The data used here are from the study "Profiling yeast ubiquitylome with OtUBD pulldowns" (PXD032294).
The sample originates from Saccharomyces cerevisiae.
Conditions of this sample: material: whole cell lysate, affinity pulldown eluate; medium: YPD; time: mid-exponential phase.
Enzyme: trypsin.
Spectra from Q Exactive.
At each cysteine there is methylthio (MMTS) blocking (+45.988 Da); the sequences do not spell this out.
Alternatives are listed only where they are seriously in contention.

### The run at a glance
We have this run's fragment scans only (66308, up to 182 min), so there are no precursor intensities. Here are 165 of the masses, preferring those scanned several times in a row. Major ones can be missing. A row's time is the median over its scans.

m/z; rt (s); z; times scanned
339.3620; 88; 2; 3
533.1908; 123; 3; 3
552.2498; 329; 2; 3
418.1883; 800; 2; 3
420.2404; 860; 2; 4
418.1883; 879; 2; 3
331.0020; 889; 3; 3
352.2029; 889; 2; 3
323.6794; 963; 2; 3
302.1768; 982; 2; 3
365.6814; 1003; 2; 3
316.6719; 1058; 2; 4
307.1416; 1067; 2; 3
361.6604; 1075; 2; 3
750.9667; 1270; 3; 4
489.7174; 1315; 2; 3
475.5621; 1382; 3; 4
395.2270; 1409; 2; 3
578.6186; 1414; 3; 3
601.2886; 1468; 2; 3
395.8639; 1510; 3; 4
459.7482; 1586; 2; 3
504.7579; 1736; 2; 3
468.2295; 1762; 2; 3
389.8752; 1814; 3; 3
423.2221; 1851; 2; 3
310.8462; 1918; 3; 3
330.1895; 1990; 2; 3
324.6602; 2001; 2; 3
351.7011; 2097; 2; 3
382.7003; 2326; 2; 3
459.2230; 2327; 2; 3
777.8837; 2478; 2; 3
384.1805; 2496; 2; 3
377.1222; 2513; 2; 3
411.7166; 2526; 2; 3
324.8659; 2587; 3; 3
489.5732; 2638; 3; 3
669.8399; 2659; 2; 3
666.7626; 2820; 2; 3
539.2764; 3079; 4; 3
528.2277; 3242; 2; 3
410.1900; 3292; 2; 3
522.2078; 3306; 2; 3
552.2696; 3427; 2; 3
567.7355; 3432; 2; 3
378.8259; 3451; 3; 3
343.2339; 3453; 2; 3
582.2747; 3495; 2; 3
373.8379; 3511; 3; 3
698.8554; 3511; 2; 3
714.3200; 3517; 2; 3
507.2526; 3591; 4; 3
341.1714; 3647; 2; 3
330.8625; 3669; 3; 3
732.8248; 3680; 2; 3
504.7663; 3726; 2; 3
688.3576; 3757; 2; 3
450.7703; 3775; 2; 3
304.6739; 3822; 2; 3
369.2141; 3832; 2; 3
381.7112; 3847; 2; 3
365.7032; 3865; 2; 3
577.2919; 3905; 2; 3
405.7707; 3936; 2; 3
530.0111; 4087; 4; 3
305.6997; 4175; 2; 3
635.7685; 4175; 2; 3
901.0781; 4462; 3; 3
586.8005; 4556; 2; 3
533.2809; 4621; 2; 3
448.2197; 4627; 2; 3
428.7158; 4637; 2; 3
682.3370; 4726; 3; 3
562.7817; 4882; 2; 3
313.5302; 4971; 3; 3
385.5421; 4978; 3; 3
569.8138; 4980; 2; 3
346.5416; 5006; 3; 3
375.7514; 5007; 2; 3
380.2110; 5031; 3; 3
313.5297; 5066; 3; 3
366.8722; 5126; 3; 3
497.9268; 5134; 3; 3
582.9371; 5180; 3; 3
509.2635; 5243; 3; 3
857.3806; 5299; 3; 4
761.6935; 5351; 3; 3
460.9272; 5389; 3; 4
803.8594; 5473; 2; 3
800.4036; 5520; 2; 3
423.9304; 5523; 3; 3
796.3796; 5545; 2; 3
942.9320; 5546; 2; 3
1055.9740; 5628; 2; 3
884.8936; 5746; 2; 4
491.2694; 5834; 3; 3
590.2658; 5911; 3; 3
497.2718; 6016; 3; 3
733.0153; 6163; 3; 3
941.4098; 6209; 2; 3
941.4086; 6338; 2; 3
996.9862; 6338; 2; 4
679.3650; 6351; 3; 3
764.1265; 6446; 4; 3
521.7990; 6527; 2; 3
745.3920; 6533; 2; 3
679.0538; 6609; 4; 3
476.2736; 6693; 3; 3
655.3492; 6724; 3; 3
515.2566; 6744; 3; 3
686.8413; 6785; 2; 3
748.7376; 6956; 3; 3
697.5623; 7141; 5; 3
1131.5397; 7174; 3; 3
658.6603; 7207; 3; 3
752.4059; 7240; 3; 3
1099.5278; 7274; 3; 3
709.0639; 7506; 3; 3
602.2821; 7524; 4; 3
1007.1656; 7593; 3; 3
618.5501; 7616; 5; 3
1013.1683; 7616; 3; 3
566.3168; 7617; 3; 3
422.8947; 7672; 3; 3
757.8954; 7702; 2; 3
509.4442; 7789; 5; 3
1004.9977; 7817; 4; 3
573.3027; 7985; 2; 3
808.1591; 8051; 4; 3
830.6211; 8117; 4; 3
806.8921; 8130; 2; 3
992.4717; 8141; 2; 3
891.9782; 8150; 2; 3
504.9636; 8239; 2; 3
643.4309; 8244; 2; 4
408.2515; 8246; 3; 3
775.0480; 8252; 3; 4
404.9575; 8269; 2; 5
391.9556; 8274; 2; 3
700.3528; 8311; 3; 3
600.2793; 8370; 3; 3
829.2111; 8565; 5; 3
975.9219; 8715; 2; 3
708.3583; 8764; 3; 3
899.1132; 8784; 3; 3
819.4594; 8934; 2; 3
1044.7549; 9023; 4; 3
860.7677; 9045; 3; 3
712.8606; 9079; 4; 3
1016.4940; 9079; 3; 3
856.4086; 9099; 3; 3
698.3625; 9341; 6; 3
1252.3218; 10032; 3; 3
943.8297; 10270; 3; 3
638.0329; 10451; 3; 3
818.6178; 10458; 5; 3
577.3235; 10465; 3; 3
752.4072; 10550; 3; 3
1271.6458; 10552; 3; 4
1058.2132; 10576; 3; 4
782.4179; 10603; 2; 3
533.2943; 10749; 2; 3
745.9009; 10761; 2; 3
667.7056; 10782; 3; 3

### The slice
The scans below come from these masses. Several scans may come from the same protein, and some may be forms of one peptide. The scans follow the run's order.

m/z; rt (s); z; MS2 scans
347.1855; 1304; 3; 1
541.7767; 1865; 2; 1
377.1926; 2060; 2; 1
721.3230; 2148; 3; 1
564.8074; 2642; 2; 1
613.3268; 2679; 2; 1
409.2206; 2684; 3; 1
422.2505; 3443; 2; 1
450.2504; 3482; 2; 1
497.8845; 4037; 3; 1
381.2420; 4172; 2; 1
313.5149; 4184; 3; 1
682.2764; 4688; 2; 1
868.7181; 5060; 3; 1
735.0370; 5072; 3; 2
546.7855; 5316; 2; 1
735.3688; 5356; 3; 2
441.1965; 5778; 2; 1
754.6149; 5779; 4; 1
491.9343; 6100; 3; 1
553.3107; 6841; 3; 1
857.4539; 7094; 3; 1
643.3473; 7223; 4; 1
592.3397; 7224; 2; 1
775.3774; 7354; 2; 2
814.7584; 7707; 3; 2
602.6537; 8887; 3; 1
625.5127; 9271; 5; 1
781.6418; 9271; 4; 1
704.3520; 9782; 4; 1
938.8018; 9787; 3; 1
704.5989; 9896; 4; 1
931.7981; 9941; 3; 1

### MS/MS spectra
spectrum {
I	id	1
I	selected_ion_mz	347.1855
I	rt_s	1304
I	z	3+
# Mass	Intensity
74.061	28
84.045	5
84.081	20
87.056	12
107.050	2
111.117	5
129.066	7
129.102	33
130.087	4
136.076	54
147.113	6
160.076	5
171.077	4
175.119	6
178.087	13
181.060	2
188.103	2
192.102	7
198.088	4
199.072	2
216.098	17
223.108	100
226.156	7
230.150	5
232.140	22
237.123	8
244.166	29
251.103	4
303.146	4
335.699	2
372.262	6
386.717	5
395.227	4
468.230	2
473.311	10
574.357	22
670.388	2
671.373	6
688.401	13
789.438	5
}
Explained peaks: y1 +K (147.113), y1++ (74.061), y2 +P (244.166), y3 +K (372.262), y4 +T (473.311), y5 +T (574.357), y6 +N (688.401), y7++ +T (395.227), b2 +SY (251.103), y1-H2O (129.102), y1-NH3 (130.087), y2-H2O (226.156), y6-H2O (670.388), y6-NH3 (671.373), y6-H2O++ (335.699), y7-NH3++ (386.717), a2 (223.108), internal-TN-CO (188.103), internal-TN-H2O (198.088), internal-TN (216.098), internal-TK (230.150), imm K-NH3 (84.081), imm N (87.056), imm Y (136.076)
Best match: SYTNTTKPK - near certain
Protein: Transposon Ty1-ER1 Gag-Pol polyprotein (TY1B-ER1, Q03612) (or a close relative)

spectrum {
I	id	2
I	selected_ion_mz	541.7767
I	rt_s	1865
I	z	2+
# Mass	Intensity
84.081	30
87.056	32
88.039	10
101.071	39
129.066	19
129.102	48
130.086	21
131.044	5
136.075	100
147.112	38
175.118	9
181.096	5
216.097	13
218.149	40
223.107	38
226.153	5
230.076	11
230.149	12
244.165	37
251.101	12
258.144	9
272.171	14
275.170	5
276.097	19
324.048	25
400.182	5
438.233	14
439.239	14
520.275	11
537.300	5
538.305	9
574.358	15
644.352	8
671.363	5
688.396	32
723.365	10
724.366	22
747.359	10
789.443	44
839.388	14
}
Relative to scan 1, this peptide measures about 43.00 Da heavier. Shared peaks include scan 1's y1, y2, y5 and y6.
Explained peaks: y1 +K (147.112), y2 +P (244.165), y5 +TTK (574.358), y6 +N (688.396), y7 +T (789.443), b1 +[+43.0058]-S (131.044), b7 (839.388), y1-H2O (129.102), y1-NH3 (130.086), y2-H2O (226.153), y6-NH3 (671.363), b2-H2O (276.097), internal-TN (216.097), internal-TK (230.149), imm K-NH3 (84.081), imm N (87.056), imm Y (136.075)
Best match: [+43.0058]-SYTNTTKPK - very likely
Protein: Transposon Ty1-ER1 Gag-Pol polyprotein (TY1B-ER1, Q03612) (or a close relative)

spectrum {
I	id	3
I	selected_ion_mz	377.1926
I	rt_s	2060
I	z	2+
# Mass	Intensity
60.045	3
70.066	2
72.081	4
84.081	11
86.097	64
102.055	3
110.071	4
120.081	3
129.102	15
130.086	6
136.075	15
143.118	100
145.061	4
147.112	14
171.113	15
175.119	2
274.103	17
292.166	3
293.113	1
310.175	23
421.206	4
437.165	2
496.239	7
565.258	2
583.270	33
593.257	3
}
Explained peaks: y1 +K (147.112), y2 +Y (310.175), y4 +GE (496.239), y5 +S (583.270), b2 +GL (171.113), y1-H2O (129.102), y1-NH3 (130.086), y2-H2O (292.166), y3-H2O (421.206), y5-H2O (565.258), a2 (143.118), internal-SG (145.061), internal-SGE (274.103), internal-EY (293.113), internal-SGEY (437.165), imm S (60.045), imm K-NH3 (84.081), imm L/I (86.097), imm E (102.055), imm Y (136.075)
Best match: GLSGEYK - near certain
Protein: Transposon Ty1-ER1 Gag-Pol polyprotein (TY1B-ER1, Q03612) (or a close relative)

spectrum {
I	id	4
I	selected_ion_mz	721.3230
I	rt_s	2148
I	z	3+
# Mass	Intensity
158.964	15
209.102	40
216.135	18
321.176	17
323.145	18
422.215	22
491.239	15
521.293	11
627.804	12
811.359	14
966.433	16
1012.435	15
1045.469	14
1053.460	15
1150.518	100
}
Explained peaks: y3 +SKS (321.176), y5 +SI (521.293), y9 (966.433), y10 +S (1053.460), y11 +P (1150.518), b2 +AH (209.102), b3 +N (323.145), b4 +V (422.215), b8 (811.359), b10 +NS (1012.435), y2-H2O (216.135), b5-H2O (491.239)
Best match: AHNVSTSNNSPSTDNDSISKS - very likely
Protein: Transposon Ty1-ER1 Gag-Pol polyprotein (TY1B-ER1, Q03612) (or a close relative)

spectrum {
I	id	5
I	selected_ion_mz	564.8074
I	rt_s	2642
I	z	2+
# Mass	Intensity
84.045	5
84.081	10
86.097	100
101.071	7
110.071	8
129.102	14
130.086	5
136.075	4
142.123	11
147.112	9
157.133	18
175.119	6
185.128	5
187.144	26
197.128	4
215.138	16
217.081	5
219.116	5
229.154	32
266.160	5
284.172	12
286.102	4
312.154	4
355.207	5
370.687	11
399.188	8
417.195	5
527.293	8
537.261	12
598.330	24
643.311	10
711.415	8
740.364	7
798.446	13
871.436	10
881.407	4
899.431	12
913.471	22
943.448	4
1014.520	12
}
Explained peaks: y1 +K (147.112), y2 +H (284.172), y3 +A (355.207), y5 +TA (527.293), y6 +A (598.330), y7 +I (711.415), y8 +S (798.446), y9 +D (913.471), y10 +T (1014.520), b2 +IT (215.138), b4 +DS (417.195), y1-H2O (129.102), y1-NH3 (130.086), y2-H2O (266.160), b2-H2O (197.128), b3-H2O (312.154), b4-H2O (399.188), a2 (187.144), internal-IA-CO (157.133), internal-IA (185.128), internal-TD (217.081), imm K-NH3 (84.081), imm L/I (86.097), imm H (110.071)
Best match: ITDSIATAAHK picked at isotope +1 - very likely
Protein: Uncharacterized protein YPR148C (YPR148C, Q06523)

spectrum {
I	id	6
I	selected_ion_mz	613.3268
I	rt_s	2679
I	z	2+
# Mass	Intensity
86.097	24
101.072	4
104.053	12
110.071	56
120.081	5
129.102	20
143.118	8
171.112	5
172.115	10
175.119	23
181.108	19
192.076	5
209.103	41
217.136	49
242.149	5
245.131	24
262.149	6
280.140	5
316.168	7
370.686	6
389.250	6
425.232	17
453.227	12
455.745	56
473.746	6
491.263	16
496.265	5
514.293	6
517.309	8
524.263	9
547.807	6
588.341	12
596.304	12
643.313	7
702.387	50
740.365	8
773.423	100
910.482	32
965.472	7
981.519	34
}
Explained peaks: y1 +R (175.119), y3 +TI (389.250), y4 +Q (517.309), y5 +A (588.341), y6 +N (702.387), y7 +A (773.423), y8 +H (910.482), y8++ (455.745), y9 +A (981.519), y9++ (491.263), y10++ +L (547.807), b2 +ML (245.131), b3 +A (316.168), b4 +H (453.227), b5 +A (524.263), a2 (217.136), a4 (425.232), a5 (496.265), internal-AH-CO (181.108), internal-AH (209.103), internal-AHA (280.140), imm L/I (86.097), imm Q (101.072), imm M (104.053), imm H (110.071)
Best match: MLAHANAQTIR - near certain
Protein: Transposon Ty1-ER1 Gag-Pol polyprotein (TY1B-ER1, Q03612) (or a close relative)

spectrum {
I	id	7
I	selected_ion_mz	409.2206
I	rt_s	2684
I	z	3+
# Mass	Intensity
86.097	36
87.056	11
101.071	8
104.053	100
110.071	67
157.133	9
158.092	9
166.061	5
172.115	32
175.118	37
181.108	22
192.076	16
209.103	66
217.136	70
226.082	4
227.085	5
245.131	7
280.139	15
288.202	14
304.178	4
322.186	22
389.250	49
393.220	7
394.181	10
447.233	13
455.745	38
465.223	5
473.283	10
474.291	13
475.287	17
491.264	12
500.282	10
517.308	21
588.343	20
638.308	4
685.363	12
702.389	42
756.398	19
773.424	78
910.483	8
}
Same neutral mass as scan 6, in a different charge state and at about the same time. Recurring here: scan 6's y3, y4, y5, y6, y7, y8, y8++ and y9++.
Explained peaks: y1 +R (175.118), y2 +I (288.202), y3 +T (389.250), y4 +Q (517.308), y5 +A (588.343), y6 +N (702.389), y7 +A (773.424), y8 +H (910.483), y8++ (455.745), y9++ +A (491.264), b2 +ML (245.131), b6 (638.308), y1-NH3 (158.092), y4-NH3 (500.282), y6-NH3 (685.363), y7-NH3 (756.398), y8-NH3++ (447.233), a2 (217.136), internal-AH-CO (181.108), internal-AH (209.103), internal-AHA (280.139), internal-LAH (322.186), internal-LAHA (393.220), internal-AHAN (394.181), imm L/I (86.097), imm N (87.056), imm Q (101.071), imm M (104.053), imm H (110.071)
Best match: MLAHANAQTIR - near certain
Protein: Transposon Ty1-ER1 Gag-Pol polyprotein (TY1B-ER1, Q03612) (or a close relative)

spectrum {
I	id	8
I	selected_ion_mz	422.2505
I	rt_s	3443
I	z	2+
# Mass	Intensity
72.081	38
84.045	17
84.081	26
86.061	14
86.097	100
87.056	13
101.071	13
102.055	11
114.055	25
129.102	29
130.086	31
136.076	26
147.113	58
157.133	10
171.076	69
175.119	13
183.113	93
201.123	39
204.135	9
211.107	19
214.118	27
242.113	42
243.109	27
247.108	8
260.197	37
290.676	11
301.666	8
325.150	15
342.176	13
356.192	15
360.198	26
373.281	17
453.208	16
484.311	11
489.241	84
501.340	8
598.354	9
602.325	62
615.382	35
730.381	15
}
Explained peaks: y1 +K (147.113), y2 +L (260.197), y3 +L (373.281), y4 +Q (501.340), y5 +N (615.382), y1-H2O (129.102), y1-NH3 (130.086), y4-NH3 (484.311), y5-NH3 (598.354), b2-H2O (211.107), b3-H2O (325.150), b4-H2O (453.208), a1 (102.055), a2 (201.123), internal-VNQ (342.176), internal-NQL (356.192), imm V (72.081), imm E-H2O (84.045), imm K-NH3 (84.081), imm L/I (86.097), imm N (87.056), imm Q (101.071)
Best match: EVNQLLK - near certain
Protein: Transposon Ty1-ER1 Gag-Pol polyprotein (TY1B-ER1, Q03612) (or a close relative)

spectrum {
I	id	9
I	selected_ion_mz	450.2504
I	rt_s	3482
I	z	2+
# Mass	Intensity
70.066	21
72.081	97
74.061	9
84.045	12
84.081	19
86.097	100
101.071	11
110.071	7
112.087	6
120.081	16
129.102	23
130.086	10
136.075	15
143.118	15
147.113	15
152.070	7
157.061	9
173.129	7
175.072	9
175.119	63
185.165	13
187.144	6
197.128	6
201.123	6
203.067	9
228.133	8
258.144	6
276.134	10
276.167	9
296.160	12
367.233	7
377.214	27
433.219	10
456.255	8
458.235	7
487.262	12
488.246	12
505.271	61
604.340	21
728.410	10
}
Explained peaks: y1 +R (175.119), y2 +T (276.167), y3 +T (377.214), y4 +Q (505.271), y5 +V (604.340), b3 +[-17.0265]-QAL (296.160), y4-H2O (487.262), y4-NH3 (488.246), a1 (84.045), internal-VQ (228.133), imm V (72.081), imm T (74.061), imm L/I (86.097), imm Q (101.071), imm R-NH3 (112.087)
Best match: [-17.0265]-QALVQTTR - near certain
Protein: Peroxisomal membrane protein PEX14 (PEX14, P53112)

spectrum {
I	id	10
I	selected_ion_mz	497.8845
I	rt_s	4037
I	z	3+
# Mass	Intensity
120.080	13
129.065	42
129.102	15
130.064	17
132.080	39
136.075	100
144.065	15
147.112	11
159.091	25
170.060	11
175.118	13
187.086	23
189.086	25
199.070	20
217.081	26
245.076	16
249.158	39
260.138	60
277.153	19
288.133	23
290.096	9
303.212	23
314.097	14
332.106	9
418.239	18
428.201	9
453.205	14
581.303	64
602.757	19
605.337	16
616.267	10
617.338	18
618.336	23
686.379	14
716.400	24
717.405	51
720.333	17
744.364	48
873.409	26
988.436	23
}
Explained peaks: y1 +K (147.112), y2 +R (303.212), y3 +D (418.239), y4 +Y (581.303), y5 +Y (744.364), y6 +E (873.409), y7 +D (988.436), y9++ +DT (602.757), b2 +TW (288.133), y1-H2O (129.102), y6-H2O++ (428.201), a2 (260.138), internal-DT-CO (189.086), internal-DT-H2O (199.070), internal-DT (217.081), internal-DE (245.076), internal-DTD-H2O (314.097), internal-DTD (332.106), imm Y (136.075), imm W (159.091)
Best match: TWDTDEYYDRK - near certain
Protein: Transposon Ty1-ER1 Gag-Pol polyprotein (TY1B-ER1, Q03612) (or a close relative)

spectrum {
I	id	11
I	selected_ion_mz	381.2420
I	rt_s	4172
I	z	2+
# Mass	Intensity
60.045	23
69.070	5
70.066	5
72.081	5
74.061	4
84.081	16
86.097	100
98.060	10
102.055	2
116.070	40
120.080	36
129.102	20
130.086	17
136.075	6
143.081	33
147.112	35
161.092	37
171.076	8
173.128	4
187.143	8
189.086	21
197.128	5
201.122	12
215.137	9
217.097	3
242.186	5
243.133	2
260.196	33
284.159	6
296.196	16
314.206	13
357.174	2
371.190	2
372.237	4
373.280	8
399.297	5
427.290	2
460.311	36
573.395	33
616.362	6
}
Explained peaks: y1 +K (147.112), y2 +I (260.196), y3 +I (373.280), y4 +S (460.311), y5 +I (573.395), b2 +ST (189.086), y1-H2O (129.102), y1-NH3 (130.086), y2-H2O (242.186), b2-H2O (171.076), b3-H2O (284.159), b4-H2O (371.190), a1 (60.045), a2 (161.092), p-H2O++ (372.237), internal-IS-CO (173.128), internal-TI-CO (187.143), internal-TI-H2O (197.128), internal-IS (201.122), internal-TI (215.137), internal-ISI-H2O (296.196), internal-ISI (314.206), internal-ISII (427.290), imm T (74.061), imm K-NH3 (84.081), imm L/I (86.097)
Best match: STISIIK - very likely
Protein: Transposon Ty1-ER1 Gag-Pol polyprotein (TY1B-ER1, Q03612) (or a close relative)

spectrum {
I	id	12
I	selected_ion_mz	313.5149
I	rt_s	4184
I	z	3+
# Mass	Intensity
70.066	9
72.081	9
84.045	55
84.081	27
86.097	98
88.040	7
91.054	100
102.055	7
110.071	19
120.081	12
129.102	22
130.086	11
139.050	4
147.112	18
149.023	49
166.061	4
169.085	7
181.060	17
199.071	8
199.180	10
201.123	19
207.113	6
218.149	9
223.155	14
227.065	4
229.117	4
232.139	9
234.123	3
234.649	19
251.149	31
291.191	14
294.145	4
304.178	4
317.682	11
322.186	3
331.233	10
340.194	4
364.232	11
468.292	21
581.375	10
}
Explained peaks: y1 +K (147.112), y2 +A (218.149), y3 +I (331.233), y4 +H (468.292), y4++ (234.649), y5 +I (581.375), y5++ (291.191), y1-H2O (129.102), y1-NH3 (130.086), y2-NH3 (201.123), b2-H2O (227.065), a1 (102.055), internal-HIA (322.186), internal-LIH (364.232), imm E-H2O (84.045), imm K-NH3 (84.081), imm L/I (86.097), imm D (88.040), imm H (110.071)
Best match: EDLIHIAK - near certain
Protein: T-complex protein 1 subunit beta (CCT2, P39076)

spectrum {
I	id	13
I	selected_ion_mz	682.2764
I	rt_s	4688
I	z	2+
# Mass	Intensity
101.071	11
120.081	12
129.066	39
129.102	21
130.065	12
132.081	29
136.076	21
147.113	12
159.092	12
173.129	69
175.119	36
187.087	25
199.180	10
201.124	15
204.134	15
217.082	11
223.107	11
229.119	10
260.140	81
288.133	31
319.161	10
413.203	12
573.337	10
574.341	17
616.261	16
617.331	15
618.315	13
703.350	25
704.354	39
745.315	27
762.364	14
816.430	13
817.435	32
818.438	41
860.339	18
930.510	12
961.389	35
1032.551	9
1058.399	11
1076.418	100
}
Against scan 10, this peptide measures about 128.09 Da lighter. The peaks in common include scan 10's b2. Shifted by that mass: scan 10's y2 to 175.119 (y1 here), y6 to 745.315 (y5 here), y7 to 860.339 (y6 here).
Explained peaks: y1 +R (175.119), y5 (745.315), y6 +D (860.339), y7 +T (961.389), y8 +D (1076.418), b2 +TW (288.133), y8-H2O (1058.399), a2 (260.140), internal-DT (217.082), imm Y (136.076), imm W (159.092)
Best match: TWDTDEYYDR - near certain
Protein: Transposon Ty1-ER1 Gag-Pol polyprotein (TY1B-ER1, Q03612) (or a close relative)

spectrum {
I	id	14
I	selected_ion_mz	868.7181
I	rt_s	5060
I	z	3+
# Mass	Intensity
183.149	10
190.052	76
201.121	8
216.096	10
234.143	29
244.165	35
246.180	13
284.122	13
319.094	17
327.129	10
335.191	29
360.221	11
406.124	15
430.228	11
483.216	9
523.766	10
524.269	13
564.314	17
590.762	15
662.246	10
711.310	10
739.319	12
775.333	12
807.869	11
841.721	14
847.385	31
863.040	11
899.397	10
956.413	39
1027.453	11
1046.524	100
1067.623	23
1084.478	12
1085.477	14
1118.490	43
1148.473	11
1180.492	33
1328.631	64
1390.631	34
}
Explained peaks: y2 +SK (234.143), y3 +T (335.191), y9 (899.397), y10 +G (956.413), y12 +SH (1180.492), y12++ (590.762), y14 +PI (1390.631), y16++ +HS (807.869), b1 +[+42.0106]-M[+15.9949] (190.052), b2 +E (319.094), b3 +S (406.124), b5 +QQ (662.246), b6 +L (775.333), p-CH4SO+++ (847.385), p-NH3+++ (863.040), internal-GSA (216.096)
Best match: [+42.0106]-M[+15.9949]ESQQLSQHSPISHGSACASVTSK - near certain
Protein: Transposon Ty1-ER1 Gag-Pol polyprotein (TY1B-ER1, Q03612) (or a close relative)

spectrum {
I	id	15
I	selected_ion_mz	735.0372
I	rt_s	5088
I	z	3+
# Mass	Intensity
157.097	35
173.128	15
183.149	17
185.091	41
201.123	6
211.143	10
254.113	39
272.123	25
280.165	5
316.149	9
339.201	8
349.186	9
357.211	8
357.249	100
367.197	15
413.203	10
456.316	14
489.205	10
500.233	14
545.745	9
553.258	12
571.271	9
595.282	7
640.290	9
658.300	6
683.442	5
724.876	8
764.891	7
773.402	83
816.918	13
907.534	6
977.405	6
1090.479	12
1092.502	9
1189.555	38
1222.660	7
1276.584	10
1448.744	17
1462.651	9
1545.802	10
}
Explained peaks: y3 +PIK (357.249), y4 +V (456.316), y6 +NI (683.442), y8 +SH (907.534), y11 +NNS (1222.660), y13 +PE (1448.744), y13++ (724.876), y14 +P (1545.802), y14++ (773.402), y15++ +S (816.918), b2 +SP (185.091), b3 +S (272.123), b5 +ID (500.233), b6 +A (571.271), b7 +S (658.300), y14-NH3++ (764.891), b3-H2O (254.113), b4-H2O (367.197), b6-H2O (553.258), b7-H2O (640.290), a2 (157.097), internal-SI-CO (173.128), internal-PI-CO (183.149), internal-SI (201.123), internal-PI (211.143), internal-SID (316.149), internal-PSID (413.203)
Best match: SPSIDASPPENNSSHNIVPIK - near certain
Protein: Transposon Ty1-ER1 Gag-Pol polyprotein (TY1B-ER1, Q03612) (or a close relative)

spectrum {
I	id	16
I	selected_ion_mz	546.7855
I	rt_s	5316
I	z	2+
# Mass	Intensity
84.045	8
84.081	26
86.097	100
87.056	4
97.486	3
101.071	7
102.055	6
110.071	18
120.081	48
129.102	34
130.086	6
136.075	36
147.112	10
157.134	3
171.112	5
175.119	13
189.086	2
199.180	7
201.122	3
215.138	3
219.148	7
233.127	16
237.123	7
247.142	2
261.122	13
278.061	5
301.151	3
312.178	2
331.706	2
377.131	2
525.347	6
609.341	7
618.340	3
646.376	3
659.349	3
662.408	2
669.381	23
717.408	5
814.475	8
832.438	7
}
Explained peaks: y1 +R (175.119), y2 +H (312.178), y5 +PFI (669.381), y6 +Y (832.438), b2 +YP (261.122), a2 (233.127), imm L/I (86.097), imm H (110.071), imm F (120.081), imm Y (136.075)
Best match: YPYPFIHR - very likely
Protein: Transposon Ty1-ER1 Gag-Pol polyprotein (TY1B-ER1, Q03612) (or a close relative)

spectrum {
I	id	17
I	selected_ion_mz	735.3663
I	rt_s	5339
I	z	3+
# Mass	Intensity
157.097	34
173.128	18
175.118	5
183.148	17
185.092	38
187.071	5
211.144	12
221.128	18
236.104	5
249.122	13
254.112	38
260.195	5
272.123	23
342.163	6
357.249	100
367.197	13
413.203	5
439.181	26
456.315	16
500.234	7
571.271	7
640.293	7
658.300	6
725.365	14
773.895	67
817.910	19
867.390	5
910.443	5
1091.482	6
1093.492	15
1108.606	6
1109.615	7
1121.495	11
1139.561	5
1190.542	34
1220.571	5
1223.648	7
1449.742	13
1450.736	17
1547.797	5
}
Compared with scan 15, this peptide measures about 0.99 Da heavier. The peaks in common include that scan's b2, b3, b5, b6, b7, y3 and y4. Shifted by that mass, divided by the ion's charge: scan 15's y11 to 1223.648, y13 to 1449.742, y13++ to 725.365, y14++ to 773.895.
Explained peaks: y2 +IK (260.195), y3 +P (357.249), y4 +V (456.315), y10 (1108.606), y11 +N[+0.9840] (1223.648), y13 +PE (1449.742), y13++ (725.365), y14++ +P (773.895), y17++ +DAS (910.443), b2 +SP (185.092), b3 +S (272.123), b5 +ID (500.234), b6 +A (571.271), b7 +S (658.300), b3-H2O (254.112), b4-H2O (367.197), b7-H2O (640.293), a2 (157.097), internal-PI-CO (183.148), internal-DA (187.071), internal-PI (211.144), internal-PSID (413.203), internal-PPEN[+0.9840] (439.181), y10 iso1 (1109.615), y13 iso1 (1450.736)
Best match: SPSIDASPPEN[+0.9840]NSSHNIVPIK - very likely / SPSIDASPPENN[+0.9840]SSHNIVPIK - long shot / SPSIDASPPENNSSHN[+0.9840]IVPIK - long shot
Localization is not certain.
Protein: Transposon Ty1-ER1 Gag-Pol polyprotein (TY1B-ER1, Q03612) (or a close relative)

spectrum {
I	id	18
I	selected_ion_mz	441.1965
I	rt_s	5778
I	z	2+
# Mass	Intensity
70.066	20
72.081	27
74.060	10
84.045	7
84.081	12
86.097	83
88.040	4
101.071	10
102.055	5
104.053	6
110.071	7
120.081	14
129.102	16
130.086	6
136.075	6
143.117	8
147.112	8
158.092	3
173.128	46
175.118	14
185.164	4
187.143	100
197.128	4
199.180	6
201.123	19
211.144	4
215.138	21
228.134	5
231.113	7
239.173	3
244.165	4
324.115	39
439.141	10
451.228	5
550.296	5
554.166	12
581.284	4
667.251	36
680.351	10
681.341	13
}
Explained peaks: y1 +R (175.118), y2 +C (324.115), y3 +D (439.141), y4 +D (554.166), y5 +L (667.251), b2 +TL (215.138), y1-NH3 (158.092), b2-H2O (197.128), a1 (74.060), a2 (187.143), imm L/I (86.097), imm D (88.040)
Best match: TLLDDCR - near certain
Protein: Transposon Ty1-ER1 Gag-Pol polyprotein (TY1B-ER1, Q03612) (or a close relative)

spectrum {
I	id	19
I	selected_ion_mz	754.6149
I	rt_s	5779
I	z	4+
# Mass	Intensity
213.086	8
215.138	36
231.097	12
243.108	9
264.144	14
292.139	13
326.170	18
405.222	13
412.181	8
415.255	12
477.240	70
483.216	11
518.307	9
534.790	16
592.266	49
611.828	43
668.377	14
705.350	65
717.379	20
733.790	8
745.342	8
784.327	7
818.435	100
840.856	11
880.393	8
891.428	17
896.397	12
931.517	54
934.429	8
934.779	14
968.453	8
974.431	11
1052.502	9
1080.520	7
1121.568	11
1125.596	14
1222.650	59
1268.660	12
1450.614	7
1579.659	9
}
Explained peaks: y5 (477.240), y6 +D (592.266), y7 +L (705.350), y8 +L (818.435), y9 +L (931.517), y10++ +H (534.790), y11 +G (1125.596), y12 +P (1222.650), y12++ (611.828), y17++ (891.428), y26+++ (934.429), b2 +LT (215.138), b15++ (840.856), b18++ +LPG (974.431), b3-H2O (326.170), internal-TE-H2O (213.086), internal-TE (231.097), internal-PGH (292.139), internal-LPGH (405.222), internal-PGHLL (518.307)
Best match: LTESTVNHTNHSDDELPGHLLLDSGASR - very likely
Protein: Transposon Ty1-ER1 Gag-Pol polyprotein (TY1B-ER1, Q03612) (or a close relative)

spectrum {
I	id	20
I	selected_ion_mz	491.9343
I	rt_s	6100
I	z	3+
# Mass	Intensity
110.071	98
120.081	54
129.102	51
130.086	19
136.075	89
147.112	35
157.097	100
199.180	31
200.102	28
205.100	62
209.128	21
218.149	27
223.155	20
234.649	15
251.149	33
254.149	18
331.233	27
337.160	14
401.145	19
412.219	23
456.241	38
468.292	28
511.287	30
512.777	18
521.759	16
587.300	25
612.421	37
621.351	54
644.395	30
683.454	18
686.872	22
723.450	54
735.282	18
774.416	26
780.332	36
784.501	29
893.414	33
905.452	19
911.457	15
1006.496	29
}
Compared with scan 12, the neutral mass is about 535.26 Da heavier. Shared peaks include scan 12's y1, y2, y3, y4 and y4++.
Explained peaks: y1 +K (147.112), y2 +A (218.149), y3 +I (331.233), y4 +H (468.292), y4++ (234.649), y10++ (621.351), y11++ +M (686.872), b6 (780.332), b7 +L (893.414), b8 +I (1006.496), y1-H2O (129.102), y1-NH3 (130.086), a2 (205.100), imm H (110.071), imm F (120.081)
Best match: TMFREDLIHIAK - near certain
Protein: T-complex protein 1 subunit beta (CCT2, P39076)

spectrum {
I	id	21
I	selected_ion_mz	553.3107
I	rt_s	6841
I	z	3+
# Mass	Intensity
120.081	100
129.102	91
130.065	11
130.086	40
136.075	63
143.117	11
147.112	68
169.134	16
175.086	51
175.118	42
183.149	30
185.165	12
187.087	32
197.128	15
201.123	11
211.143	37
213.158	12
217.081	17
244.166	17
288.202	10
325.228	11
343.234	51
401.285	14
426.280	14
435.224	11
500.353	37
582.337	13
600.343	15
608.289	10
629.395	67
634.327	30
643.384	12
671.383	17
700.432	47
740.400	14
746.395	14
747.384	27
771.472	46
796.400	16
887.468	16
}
Explained peaks: y1 +R (175.118), y2 +L (288.202), y3 +L (401.285), y4 +V (500.353), y5 +E (629.395), y6 +A (700.432), y7 +A (771.472), b4 (426.280), b6 +SS (600.343), b7 +A (671.383), b6-H2O (582.337), b8-H2O (740.400), b9-H2O++ (435.224), a7 (643.384)
Best match: RAVVSSASEAAEVLLR - near certain
Protein: T-complex protein 1 subunit beta (CCT2, P39076)

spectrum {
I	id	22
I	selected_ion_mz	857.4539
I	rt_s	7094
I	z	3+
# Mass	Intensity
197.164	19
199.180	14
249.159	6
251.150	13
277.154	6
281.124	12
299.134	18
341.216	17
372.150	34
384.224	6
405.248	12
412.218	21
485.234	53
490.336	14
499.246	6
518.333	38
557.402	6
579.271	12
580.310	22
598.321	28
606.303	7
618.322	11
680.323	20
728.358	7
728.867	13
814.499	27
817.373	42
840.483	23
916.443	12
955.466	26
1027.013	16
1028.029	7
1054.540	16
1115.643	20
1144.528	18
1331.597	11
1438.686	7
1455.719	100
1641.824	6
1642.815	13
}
Explained peaks: y5 (579.271), y6 +T (680.323), y7 +H (817.373), y8 +V (916.443), y10 +NN (1144.528), y13 +PTI (1455.719), y13++ (728.358), y15 +SV (1641.824), y19++ (1027.013), b3 +KYL (405.248), b4 +L (518.333), b10 (1115.643), y13-NH3 (1438.686), a4 (490.336), internal-YL-CO (249.159), internal-YL (277.154), internal-PSN-H2O (281.124), internal-PSN (299.134), internal-LPSN (412.218), internal-PSNIS (499.246), internal-PSNISV (598.321)
Best match: KYLLPSNISVPTINNVHTSESTR - very likely
Protein: Transposon Ty1-ER1 Gag-Pol polyprotein (TY1B-ER1, Q03612) (or a close relative)

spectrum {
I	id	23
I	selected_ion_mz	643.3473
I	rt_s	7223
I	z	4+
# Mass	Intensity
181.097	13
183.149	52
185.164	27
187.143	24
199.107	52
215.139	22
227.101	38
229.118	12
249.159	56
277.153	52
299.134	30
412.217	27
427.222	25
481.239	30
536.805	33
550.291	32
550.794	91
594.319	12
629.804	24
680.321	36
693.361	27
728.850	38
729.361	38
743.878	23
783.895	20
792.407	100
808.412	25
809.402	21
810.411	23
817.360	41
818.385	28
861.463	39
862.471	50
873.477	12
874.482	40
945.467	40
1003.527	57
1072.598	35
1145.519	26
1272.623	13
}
Explained peaks: y7 (808.412), y8 +H (945.467), y11 +NNV (1272.623), y12++ +I (693.361), y13++ +T (743.878), y14++ +P (792.407), b2 +YL (277.153), y14-NH3++ (783.895), b16-NH3++ (873.477), a2 (249.159), internal-PSN (299.134), internal-LPSN (412.217)
Best match: YLLPSNISVPTINNVHTSESTRK - very likely
Protein: Transposon Ty1-ER1 Gag-Pol polyprotein (TY1B-ER1, Q03612) (or a close relative)

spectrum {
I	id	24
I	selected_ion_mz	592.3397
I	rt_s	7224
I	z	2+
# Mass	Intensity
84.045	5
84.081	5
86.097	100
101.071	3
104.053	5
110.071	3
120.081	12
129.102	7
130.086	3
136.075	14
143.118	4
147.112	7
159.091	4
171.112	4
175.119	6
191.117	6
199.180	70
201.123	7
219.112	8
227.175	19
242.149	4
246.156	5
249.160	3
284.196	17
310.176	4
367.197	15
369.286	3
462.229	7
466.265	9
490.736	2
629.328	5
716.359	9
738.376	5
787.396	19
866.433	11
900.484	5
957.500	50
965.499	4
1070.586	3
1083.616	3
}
Explained peaks: y1 +K (147.112), y2 +Y (310.176), y3 +G (367.197), y4 +V (466.265), y5 +Y (629.328), y6 +S (716.359), y7 +A (787.396), y8 +L (900.484), y9 +G (957.500), y10 +I (1070.586), b2 +LI (227.175), b3 +G (284.196), y1-H2O (129.102), y1-NH3 (130.086), a2 (199.180), internal-IG-CO (143.118), internal-IG (171.112), internal-GLA (242.149), imm K-NH3 (84.081), imm L/I (86.097), imm Y (136.075)
Best match: LIGLASYVGYK - near certain
Protein: Transposon Ty1-ER1 Gag-Pol polyprotein (TY1B-ER1, Q03612) (or a close relative)

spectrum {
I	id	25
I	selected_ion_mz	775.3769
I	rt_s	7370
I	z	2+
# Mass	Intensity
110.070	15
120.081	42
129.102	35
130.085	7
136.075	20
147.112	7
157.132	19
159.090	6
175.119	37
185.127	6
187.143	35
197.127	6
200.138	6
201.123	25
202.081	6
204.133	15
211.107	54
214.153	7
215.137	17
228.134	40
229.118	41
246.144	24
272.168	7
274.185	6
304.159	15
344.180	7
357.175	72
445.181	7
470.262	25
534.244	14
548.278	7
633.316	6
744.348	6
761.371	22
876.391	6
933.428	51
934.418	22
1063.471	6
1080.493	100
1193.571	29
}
Explained peaks: y1 +R (175.119), y2 +E (304.159), y4 +TE (534.244), y5 +V (633.316), y6 +Q (761.371), y7 +D (876.391), y8 +G (933.428), y9 +F (1080.493), y10 +I (1193.571), b2 +[+42.0106]-SV (229.118), b3 +Q (357.175), b4 +I (470.262), y6-NH3 (744.348), y9-NH3 (1063.471), b2-H2O (211.107), a2 (201.123), internal-VQ-CO (200.138), internal-VQ (228.134), imm F (120.081)
Best match: [+42.0106]-SVQIFGDQVTEER - near certain
Protein: T-complex protein 1 subunit beta (CCT2, P39076)

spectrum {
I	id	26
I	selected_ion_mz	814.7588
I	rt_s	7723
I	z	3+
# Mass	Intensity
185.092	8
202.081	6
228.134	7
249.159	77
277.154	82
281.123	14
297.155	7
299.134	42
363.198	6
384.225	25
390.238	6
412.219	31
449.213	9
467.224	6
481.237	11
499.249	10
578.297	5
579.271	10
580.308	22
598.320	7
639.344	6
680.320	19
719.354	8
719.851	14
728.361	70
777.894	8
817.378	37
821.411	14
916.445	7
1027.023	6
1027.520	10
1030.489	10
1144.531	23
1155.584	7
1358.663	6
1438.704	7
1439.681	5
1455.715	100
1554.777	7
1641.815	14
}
Compared with scan 22, this peptide measures about 128.09 Da lighter. Shared peaks include scan 22's y6, y7, y8, y10, y13, y13++, y15 and y19++. Shifted by that mass: scan 22's b4 to 390.238 (b3 here).
Explained peaks: y3 +STR (363.198), y5 +SE (579.271), y6 +T (680.320), y7 +H (817.378), y8 +V (916.445), y9 +N (1030.489), y10 +N (1144.531), y12 +TI (1358.663), y13 +P (1455.715), y13++ (728.361), y14 +V (1554.777), y14++ (777.894), y15 +S (1641.815), y15++ (821.411), y19++ (1027.023), b2 +YL (277.154), b3 +L (390.238), y13-H2O++ (719.354), y13-NH3++ (719.851), a2 (249.159), internal-PS (185.092), internal-SN (202.081), internal-NI (228.134), internal-PSN-H2O (281.123), internal-PSN (299.134), internal-LPSN (412.219), internal-PSNIS (499.249), internal-PSNISV (598.320), internal-PTINNV (639.344), y19++ iso1 (1027.520)
Best match: YLLPSNISVPTINNVHTSESTR - near certain
Protein: Transposon Ty1-ER1 Gag-Pol polyprotein (TY1B-ER1, Q03612) (or a close relative)

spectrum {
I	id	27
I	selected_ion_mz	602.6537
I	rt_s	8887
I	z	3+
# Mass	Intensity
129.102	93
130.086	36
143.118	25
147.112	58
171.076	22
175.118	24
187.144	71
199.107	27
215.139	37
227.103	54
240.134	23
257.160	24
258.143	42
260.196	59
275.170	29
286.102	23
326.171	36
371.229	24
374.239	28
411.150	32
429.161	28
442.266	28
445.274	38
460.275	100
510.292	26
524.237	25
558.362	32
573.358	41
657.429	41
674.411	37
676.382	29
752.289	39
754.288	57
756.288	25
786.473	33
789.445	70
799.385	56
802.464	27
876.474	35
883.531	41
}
Explained peaks: y1 +K (147.112), y2 +L (260.196), y4 +AE (460.275), y5 +I (573.358), y6 +T (674.411), y7 +D (789.445), y8 +S (876.474), y1-H2O (129.102), y1-NH3 (130.086), y3-H2O (371.229), y4-H2O (442.266), b4-H2O (429.161), b7-H2O (799.385)
Best match: ESETLKELSDTIAELK - very likely
Protein: Peroxisomal membrane protein PEX14 (PEX14, P53112)

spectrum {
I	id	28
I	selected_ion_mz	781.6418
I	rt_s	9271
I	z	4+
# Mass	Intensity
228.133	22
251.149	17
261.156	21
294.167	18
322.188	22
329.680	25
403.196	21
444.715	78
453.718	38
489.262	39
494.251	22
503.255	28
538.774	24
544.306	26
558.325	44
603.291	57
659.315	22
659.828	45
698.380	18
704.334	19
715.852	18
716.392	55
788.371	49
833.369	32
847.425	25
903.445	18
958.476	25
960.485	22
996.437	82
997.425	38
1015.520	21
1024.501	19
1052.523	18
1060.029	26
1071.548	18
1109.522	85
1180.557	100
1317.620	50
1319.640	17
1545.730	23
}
Explained peaks: y6 (704.334), y7 +E (833.369), y8 +Y (996.437), y9 +I (1109.522), y10 +A (1180.557), y11 +H (1317.620), y11++ (659.315), y12++ +I (715.852), y13 +D (1545.730), y15++ +FL (903.445), y17++ +EL (1024.501), y18++ +A (1060.029), b2 +HR (294.167), b4 +HL (544.306), b5++ +N (329.680), b6++ +M[+15.9949] (403.196), b7++ +T (453.718), b8++ +V (503.255), b9++ +A (538.774), b10++ +E (603.291), b11++ +L (659.828), b14++ +FLD (847.425), b6-NH3 (788.371), b7-H2O++ (444.715), b8-H2O++ (494.251), internal-LN (228.133), internal-HL (251.149), internal-IHA (322.188)
Best match: HRHLNM[+15.9949]TVAELFLDIHAIYEEQQGSR - near certain
Protein: Transposon Ty1-ER1 Gag-Pol polyprotein (TY1B-ER1, Q03612) (or a close relative)

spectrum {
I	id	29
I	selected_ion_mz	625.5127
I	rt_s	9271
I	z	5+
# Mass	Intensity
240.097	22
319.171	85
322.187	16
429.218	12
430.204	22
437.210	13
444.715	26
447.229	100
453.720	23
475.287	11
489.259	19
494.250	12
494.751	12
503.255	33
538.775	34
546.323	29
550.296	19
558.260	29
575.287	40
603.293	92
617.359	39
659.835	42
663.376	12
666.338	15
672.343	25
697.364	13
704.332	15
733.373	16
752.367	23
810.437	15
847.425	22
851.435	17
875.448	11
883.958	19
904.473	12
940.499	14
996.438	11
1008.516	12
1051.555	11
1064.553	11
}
The same neutral mass as scan 28, at another charge and at about the same time. The peaks in common include scan 28's b7++, b8++, b9++, b10++, b11++, b14++, y6 and y8.
Explained peaks: y3 +GSR (319.171), y4 +Q (447.229), y5 +Q (575.287), y6 +E (704.332), y8 +YE (996.438), b7++ (453.720), b8++ +V (503.255), b9++ +A (538.775), b10++ +E (603.293), b11++ +L (659.835), b12++ +F (733.373), b14++ +LD (847.425), b17+++ +IHA (672.343), b18++ +I (1064.553), y4-H2O (429.218), y4-NH3 (430.204), y5-NH3 (558.260), b7-H2O++ (444.715), b8-H2O++ (494.250), internal-IHA (322.187), internal-DIHA (437.210), b8-H2O++ iso1 (494.751)
Best match: HRHLNM[+15.9949]TVAELFLDIHAIYEEQQGSR - near certain
Protein: Transposon Ty1-ER1 Gag-Pol polyprotein (TY1B-ER1, Q03612) (or a close relative)

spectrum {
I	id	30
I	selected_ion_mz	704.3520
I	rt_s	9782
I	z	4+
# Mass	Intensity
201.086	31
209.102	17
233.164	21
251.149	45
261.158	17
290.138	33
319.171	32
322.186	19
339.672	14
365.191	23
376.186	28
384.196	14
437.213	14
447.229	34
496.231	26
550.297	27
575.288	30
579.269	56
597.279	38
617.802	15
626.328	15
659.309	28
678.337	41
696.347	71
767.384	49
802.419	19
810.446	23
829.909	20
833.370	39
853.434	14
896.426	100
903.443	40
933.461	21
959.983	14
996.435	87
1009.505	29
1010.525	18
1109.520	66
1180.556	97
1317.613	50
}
Against scan 29, the neutral mass is about 309.15 Da lighter. Shared peaks include that scan's y3, y4, y5 and y8. Shifted by that mass, divided by the ion's charge: that scan's b9++ to 384.196 (b7++ here).
Explained peaks: y3 +GSR (319.171), y4 +Q (447.229), y5 +Q (575.288), y7 +EE (833.370), y8 +Y (996.435), y9 +I (1109.520), y10 +A (1180.556), y11 +H (1317.613), y11++ (659.309), y14++ +LDI (829.909), y15++ +F (903.443), y16++ +L (959.983), b2 +HL (251.149), b3 +N (365.191), b4 +M (496.231), b5 +T (597.279), b6 +V (696.347), b7 +A (767.384), b7++ (384.196), b8 +E (896.426), b9 +L (1009.505), b15++ (853.434), b5-H2O (579.269), b5-H2O++ (290.138), b6-H2O (678.337), b6-H2O++ (339.672), b11-H2O++ (626.328), internal-AE (201.086), internal-HA (209.102), internal-LF-CO (233.164), internal-LF (261.158), internal-IHA (322.186), internal-FLD (376.186), internal-DIHA (437.213)
Best match: HLNMTVAELFLDIHAIYEEQQGSR - near certain
Protein: Transposon Ty1-ER1 Gag-Pol polyprotein (TY1B-ER1, Q03612) (or a close relative)

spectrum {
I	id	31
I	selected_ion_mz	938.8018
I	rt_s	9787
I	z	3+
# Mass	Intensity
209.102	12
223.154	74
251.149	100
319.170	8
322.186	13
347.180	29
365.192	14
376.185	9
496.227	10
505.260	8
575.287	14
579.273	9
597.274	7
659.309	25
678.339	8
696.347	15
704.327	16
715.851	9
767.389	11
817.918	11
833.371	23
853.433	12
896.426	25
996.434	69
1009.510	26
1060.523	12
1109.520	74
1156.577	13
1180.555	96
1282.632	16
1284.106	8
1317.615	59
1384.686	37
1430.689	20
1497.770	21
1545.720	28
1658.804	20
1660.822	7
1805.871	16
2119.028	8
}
Same neutral mass as scan 30, at another charge and at about the same time. Recurring here: that scan's y3, y5, y7, y8, y9, y10, y11 and y11++.
Explained peaks: y3 +GSR (319.170), y5 +QQ (575.287), y6 +E (704.327), y7 +E (833.371), y8 +Y (996.434), y9 +I (1109.520), y10 +A (1180.555), y11 +H (1317.615), y11++ (659.309), y12 +I (1430.689), y12++ (715.851), y13 +D (1545.720), y14 +L (1658.804), y15 +F (1805.871), y18 +AEL (2119.028), b2 +HL (251.149), b3 +N (365.192), b4 +M (496.227), b5 +T (597.274), b6 +V (696.347), b7 +A (767.389), b8 +E (896.426), b9 +L (1009.510), b9++ (505.260), b10 +F (1156.577), b12 +LD (1384.686), b13 +I (1497.770), b14++ +H (817.918), b15++ +A (853.433), b3-H2O (347.180), b5-H2O (579.273), b6-H2O (678.339), a2 (223.154), internal-HA (209.102), internal-IHA (322.186), internal-FLD (376.185)
Best match: HLNMTVAELFLDIHAIYEEQQGSR - near certain
Protein: Transposon Ty1-ER1 Gag-Pol polyprotein (TY1B-ER1, Q03612) (or a close relative)

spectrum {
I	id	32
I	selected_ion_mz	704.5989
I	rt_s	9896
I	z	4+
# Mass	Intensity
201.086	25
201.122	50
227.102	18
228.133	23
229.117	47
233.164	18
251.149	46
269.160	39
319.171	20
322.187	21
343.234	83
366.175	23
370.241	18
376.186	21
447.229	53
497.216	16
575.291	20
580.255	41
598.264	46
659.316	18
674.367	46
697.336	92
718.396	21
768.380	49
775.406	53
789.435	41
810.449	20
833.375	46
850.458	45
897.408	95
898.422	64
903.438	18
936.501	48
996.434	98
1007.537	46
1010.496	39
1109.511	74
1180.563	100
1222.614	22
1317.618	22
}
Compared with scan 31, this peptide measures about 0.98 Da heavier. The peaks in common include scan 31's y3, y5, y7, y8, y9, y10, y11 and y11++. Shifted by that mass: scan 31's b3 to 366.175, b4 to 497.216, b5 to 598.264, b6 to 697.336, b7 to 768.380.
Explained peaks: y3 +GSR (319.171), y4 +Q (447.229), y5 +Q (575.291), y7 +EE (833.375), y8 +Y (996.434), y9 +I (1109.511), y10 +A (1180.563), y11 +H (1317.618), y11++ (659.316), y15++ (903.438), b2 +HL (251.149), b3 +N[+0.9840] (366.175), b4 +M (497.216), b5 +T (598.264), b6 +V (697.336), b7 +A (768.380), b8 +E (897.408), b9 +L (1010.496), b5-H2O (580.255), internal-AE (201.086), internal-TV (201.122), internal-LN[+0.9840] (229.117), internal-IHA (322.187), internal-FLD (376.186)
Best match: HLN[+0.9840]MTVAELFLDIHAIYEEQQGSR - near certain
Protein: Transposon Ty1-ER1 Gag-Pol polyprotein (TY1B-ER1, Q03612) (or a close relative)

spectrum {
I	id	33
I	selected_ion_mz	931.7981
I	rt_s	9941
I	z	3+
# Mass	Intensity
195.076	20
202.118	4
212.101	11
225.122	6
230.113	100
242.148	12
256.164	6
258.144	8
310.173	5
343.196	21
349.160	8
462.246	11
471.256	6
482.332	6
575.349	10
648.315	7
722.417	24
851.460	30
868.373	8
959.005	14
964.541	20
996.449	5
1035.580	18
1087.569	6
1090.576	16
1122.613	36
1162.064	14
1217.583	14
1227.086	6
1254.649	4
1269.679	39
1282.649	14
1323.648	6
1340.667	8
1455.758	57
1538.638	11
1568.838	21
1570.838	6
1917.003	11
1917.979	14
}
Explained peaks: y5 (575.349), y6 +F (722.417), y7 +E (851.460), y8 +I (964.541), y9 +A (1035.580), y10 +S (1122.613), y11 +F (1269.679), y12 +W (1455.758), y13 +L (1568.838), y16 +PNH (1917.003), y16++ (959.005), y19++ +SGL (1087.569), y20++ +C (1162.064), y22++ +LQ (1282.649), b2 +TQ (230.113), b3 +L (343.196), b4 +Q (471.256), y21-NH3++ (1217.583), b2-H2O (212.101), a2 (202.118), internal-QL (242.148), internal-SGL (258.144), internal-PNH (349.160), internal-LPNH (462.246)
Best match: TQLQCSGLPNHLWFSAIEFSTIVR - near certain
Protein: Transposon Ty1-ER1 Gag-Pol polyprotein (TY1B-ER1, Q03612) (or a close relative)

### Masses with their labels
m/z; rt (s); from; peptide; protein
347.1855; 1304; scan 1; SYTNTTKPK; TY1B-ER1 (or a close relative)
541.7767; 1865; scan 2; [+43.0058]-SYTNTTKPK; TY1B-ER1 (or a close relative)
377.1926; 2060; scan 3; GLSGEYK; TY1B-ER1 (or a close relative)
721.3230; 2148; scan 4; AHNVSTSNNSPSTDNDSISKS; TY1B-ER1 (or a close relative)
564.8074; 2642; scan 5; ITDSIATAAHK picked at isotope +1; YPR148C
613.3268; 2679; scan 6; MLAHANAQTIR; TY1B-ER1 (or a close relative)
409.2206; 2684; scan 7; MLAHANAQTIR; TY1B-ER1 (or a close relative)
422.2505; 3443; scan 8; EVNQLLK; TY1B-ER1 (or a close relative)
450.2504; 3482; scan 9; [-17.0265]-QALVQTTR; PEX14
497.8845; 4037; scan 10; TWDTDEYYDRK; TY1B-ER1 (or a close relative)
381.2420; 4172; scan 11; STISIIK; TY1B-ER1 (or a close relative)
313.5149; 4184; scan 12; EDLIHIAK; CCT2
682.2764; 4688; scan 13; TWDTDEYYDR; TY1B-ER1 (or a close relative)
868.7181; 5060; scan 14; [+42.0106]-M[+15.9949]ESQQLSQHSPISHGSACASVTSK; TY1B-ER1 (or a close relative)
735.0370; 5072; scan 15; SPSIDASPPENNSSHNIVPIK; TY1B-ER1 (or a close relative)
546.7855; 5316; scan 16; YPYPFIHR; TY1B-ER1 (or a close relative)
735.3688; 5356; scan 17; SPSIDASPPEN[+0.9840]NSSHNIVPIK (site uncertain); TY1B-ER1 (or a close relative)
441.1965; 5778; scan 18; TLLDDCR; TY1B-ER1 (or a close relative)
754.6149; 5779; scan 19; LTESTVNHTNHSDDELPGHLLLDSGASR; TY1B-ER1 (or a close relative)
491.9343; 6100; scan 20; TMFREDLIHIAK; CCT2
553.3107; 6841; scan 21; RAVVSSASEAAEVLLR; CCT2
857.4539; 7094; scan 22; KYLLPSNISVPTINNVHTSESTR; TY1B-ER1 (or a close relative)
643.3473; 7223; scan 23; YLLPSNISVPTINNVHTSESTRK; TY1B-ER1 (or a close relative)
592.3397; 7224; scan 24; LIGLASYVGYK; TY1B-ER1 (or a close relative)
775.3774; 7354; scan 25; [+42.0106]-SVQIFGDQVTEER; CCT2
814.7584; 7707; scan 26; YLLPSNISVPTINNVHTSESTR; TY1B-ER1 (or a close relative)
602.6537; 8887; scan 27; ESETLKELSDTIAELK; PEX14
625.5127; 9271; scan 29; HRHLNM[+15.9949]TVAELFLDIHAIYEEQQGSR; TY1B-ER1 (or a close relative)
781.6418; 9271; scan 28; HRHLNM[+15.9949]TVAELFLDIHAIYEEQQGSR; TY1B-ER1 (or a close relative)
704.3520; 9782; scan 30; HLNMTVAELFLDIHAIYEEQQGSR; TY1B-ER1 (or a close relative)
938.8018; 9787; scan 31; HLNMTVAELFLDIHAIYEEQQGSR; TY1B-ER1 (or a close relative)
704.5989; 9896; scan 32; HLN[+0.9840]MTVAELFLDIHAIYEEQQGSR; TY1B-ER1 (or a close relative)
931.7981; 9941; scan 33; TQLQCSGLPNHLWFSAIEFSTIVR; TY1B-ER1 (or a close relative)

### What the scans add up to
- Scans 1, 2, 3, 4, 6, 7, 8, 10, 11, 13, 14, 15, 16, 17, 18, 19, 22, 23, 24, 26, 28, 29, 30, 31, 32 and 33: 20 peptides of Transposon Ty1-ER1 Gag-Pol polyprotein (TY1B-ER1, Q03612). These scans cover residues 1-24, 316-322, 329-354, 373-381, 400-420, 439-466, 569-611, 777-807, 1093-1113, 1257-1263, 1266-1276, 1539-1549 and 1688-1694 of its 1755 residues. Each could also come from a close relative.
- Scans 9 and 27: 2 peptides of Peroxisomal membrane protein PEX14 (PEX14, P53112). These scans cover residues 163-186 of its 341 residues.
- Scans 12, 20, 21 and 25: 4 peptides of T-complex protein 1 subunit beta (CCT2, P39076). These scans cover residues 2-14, 147-158 and 495-510 of its 527 residues.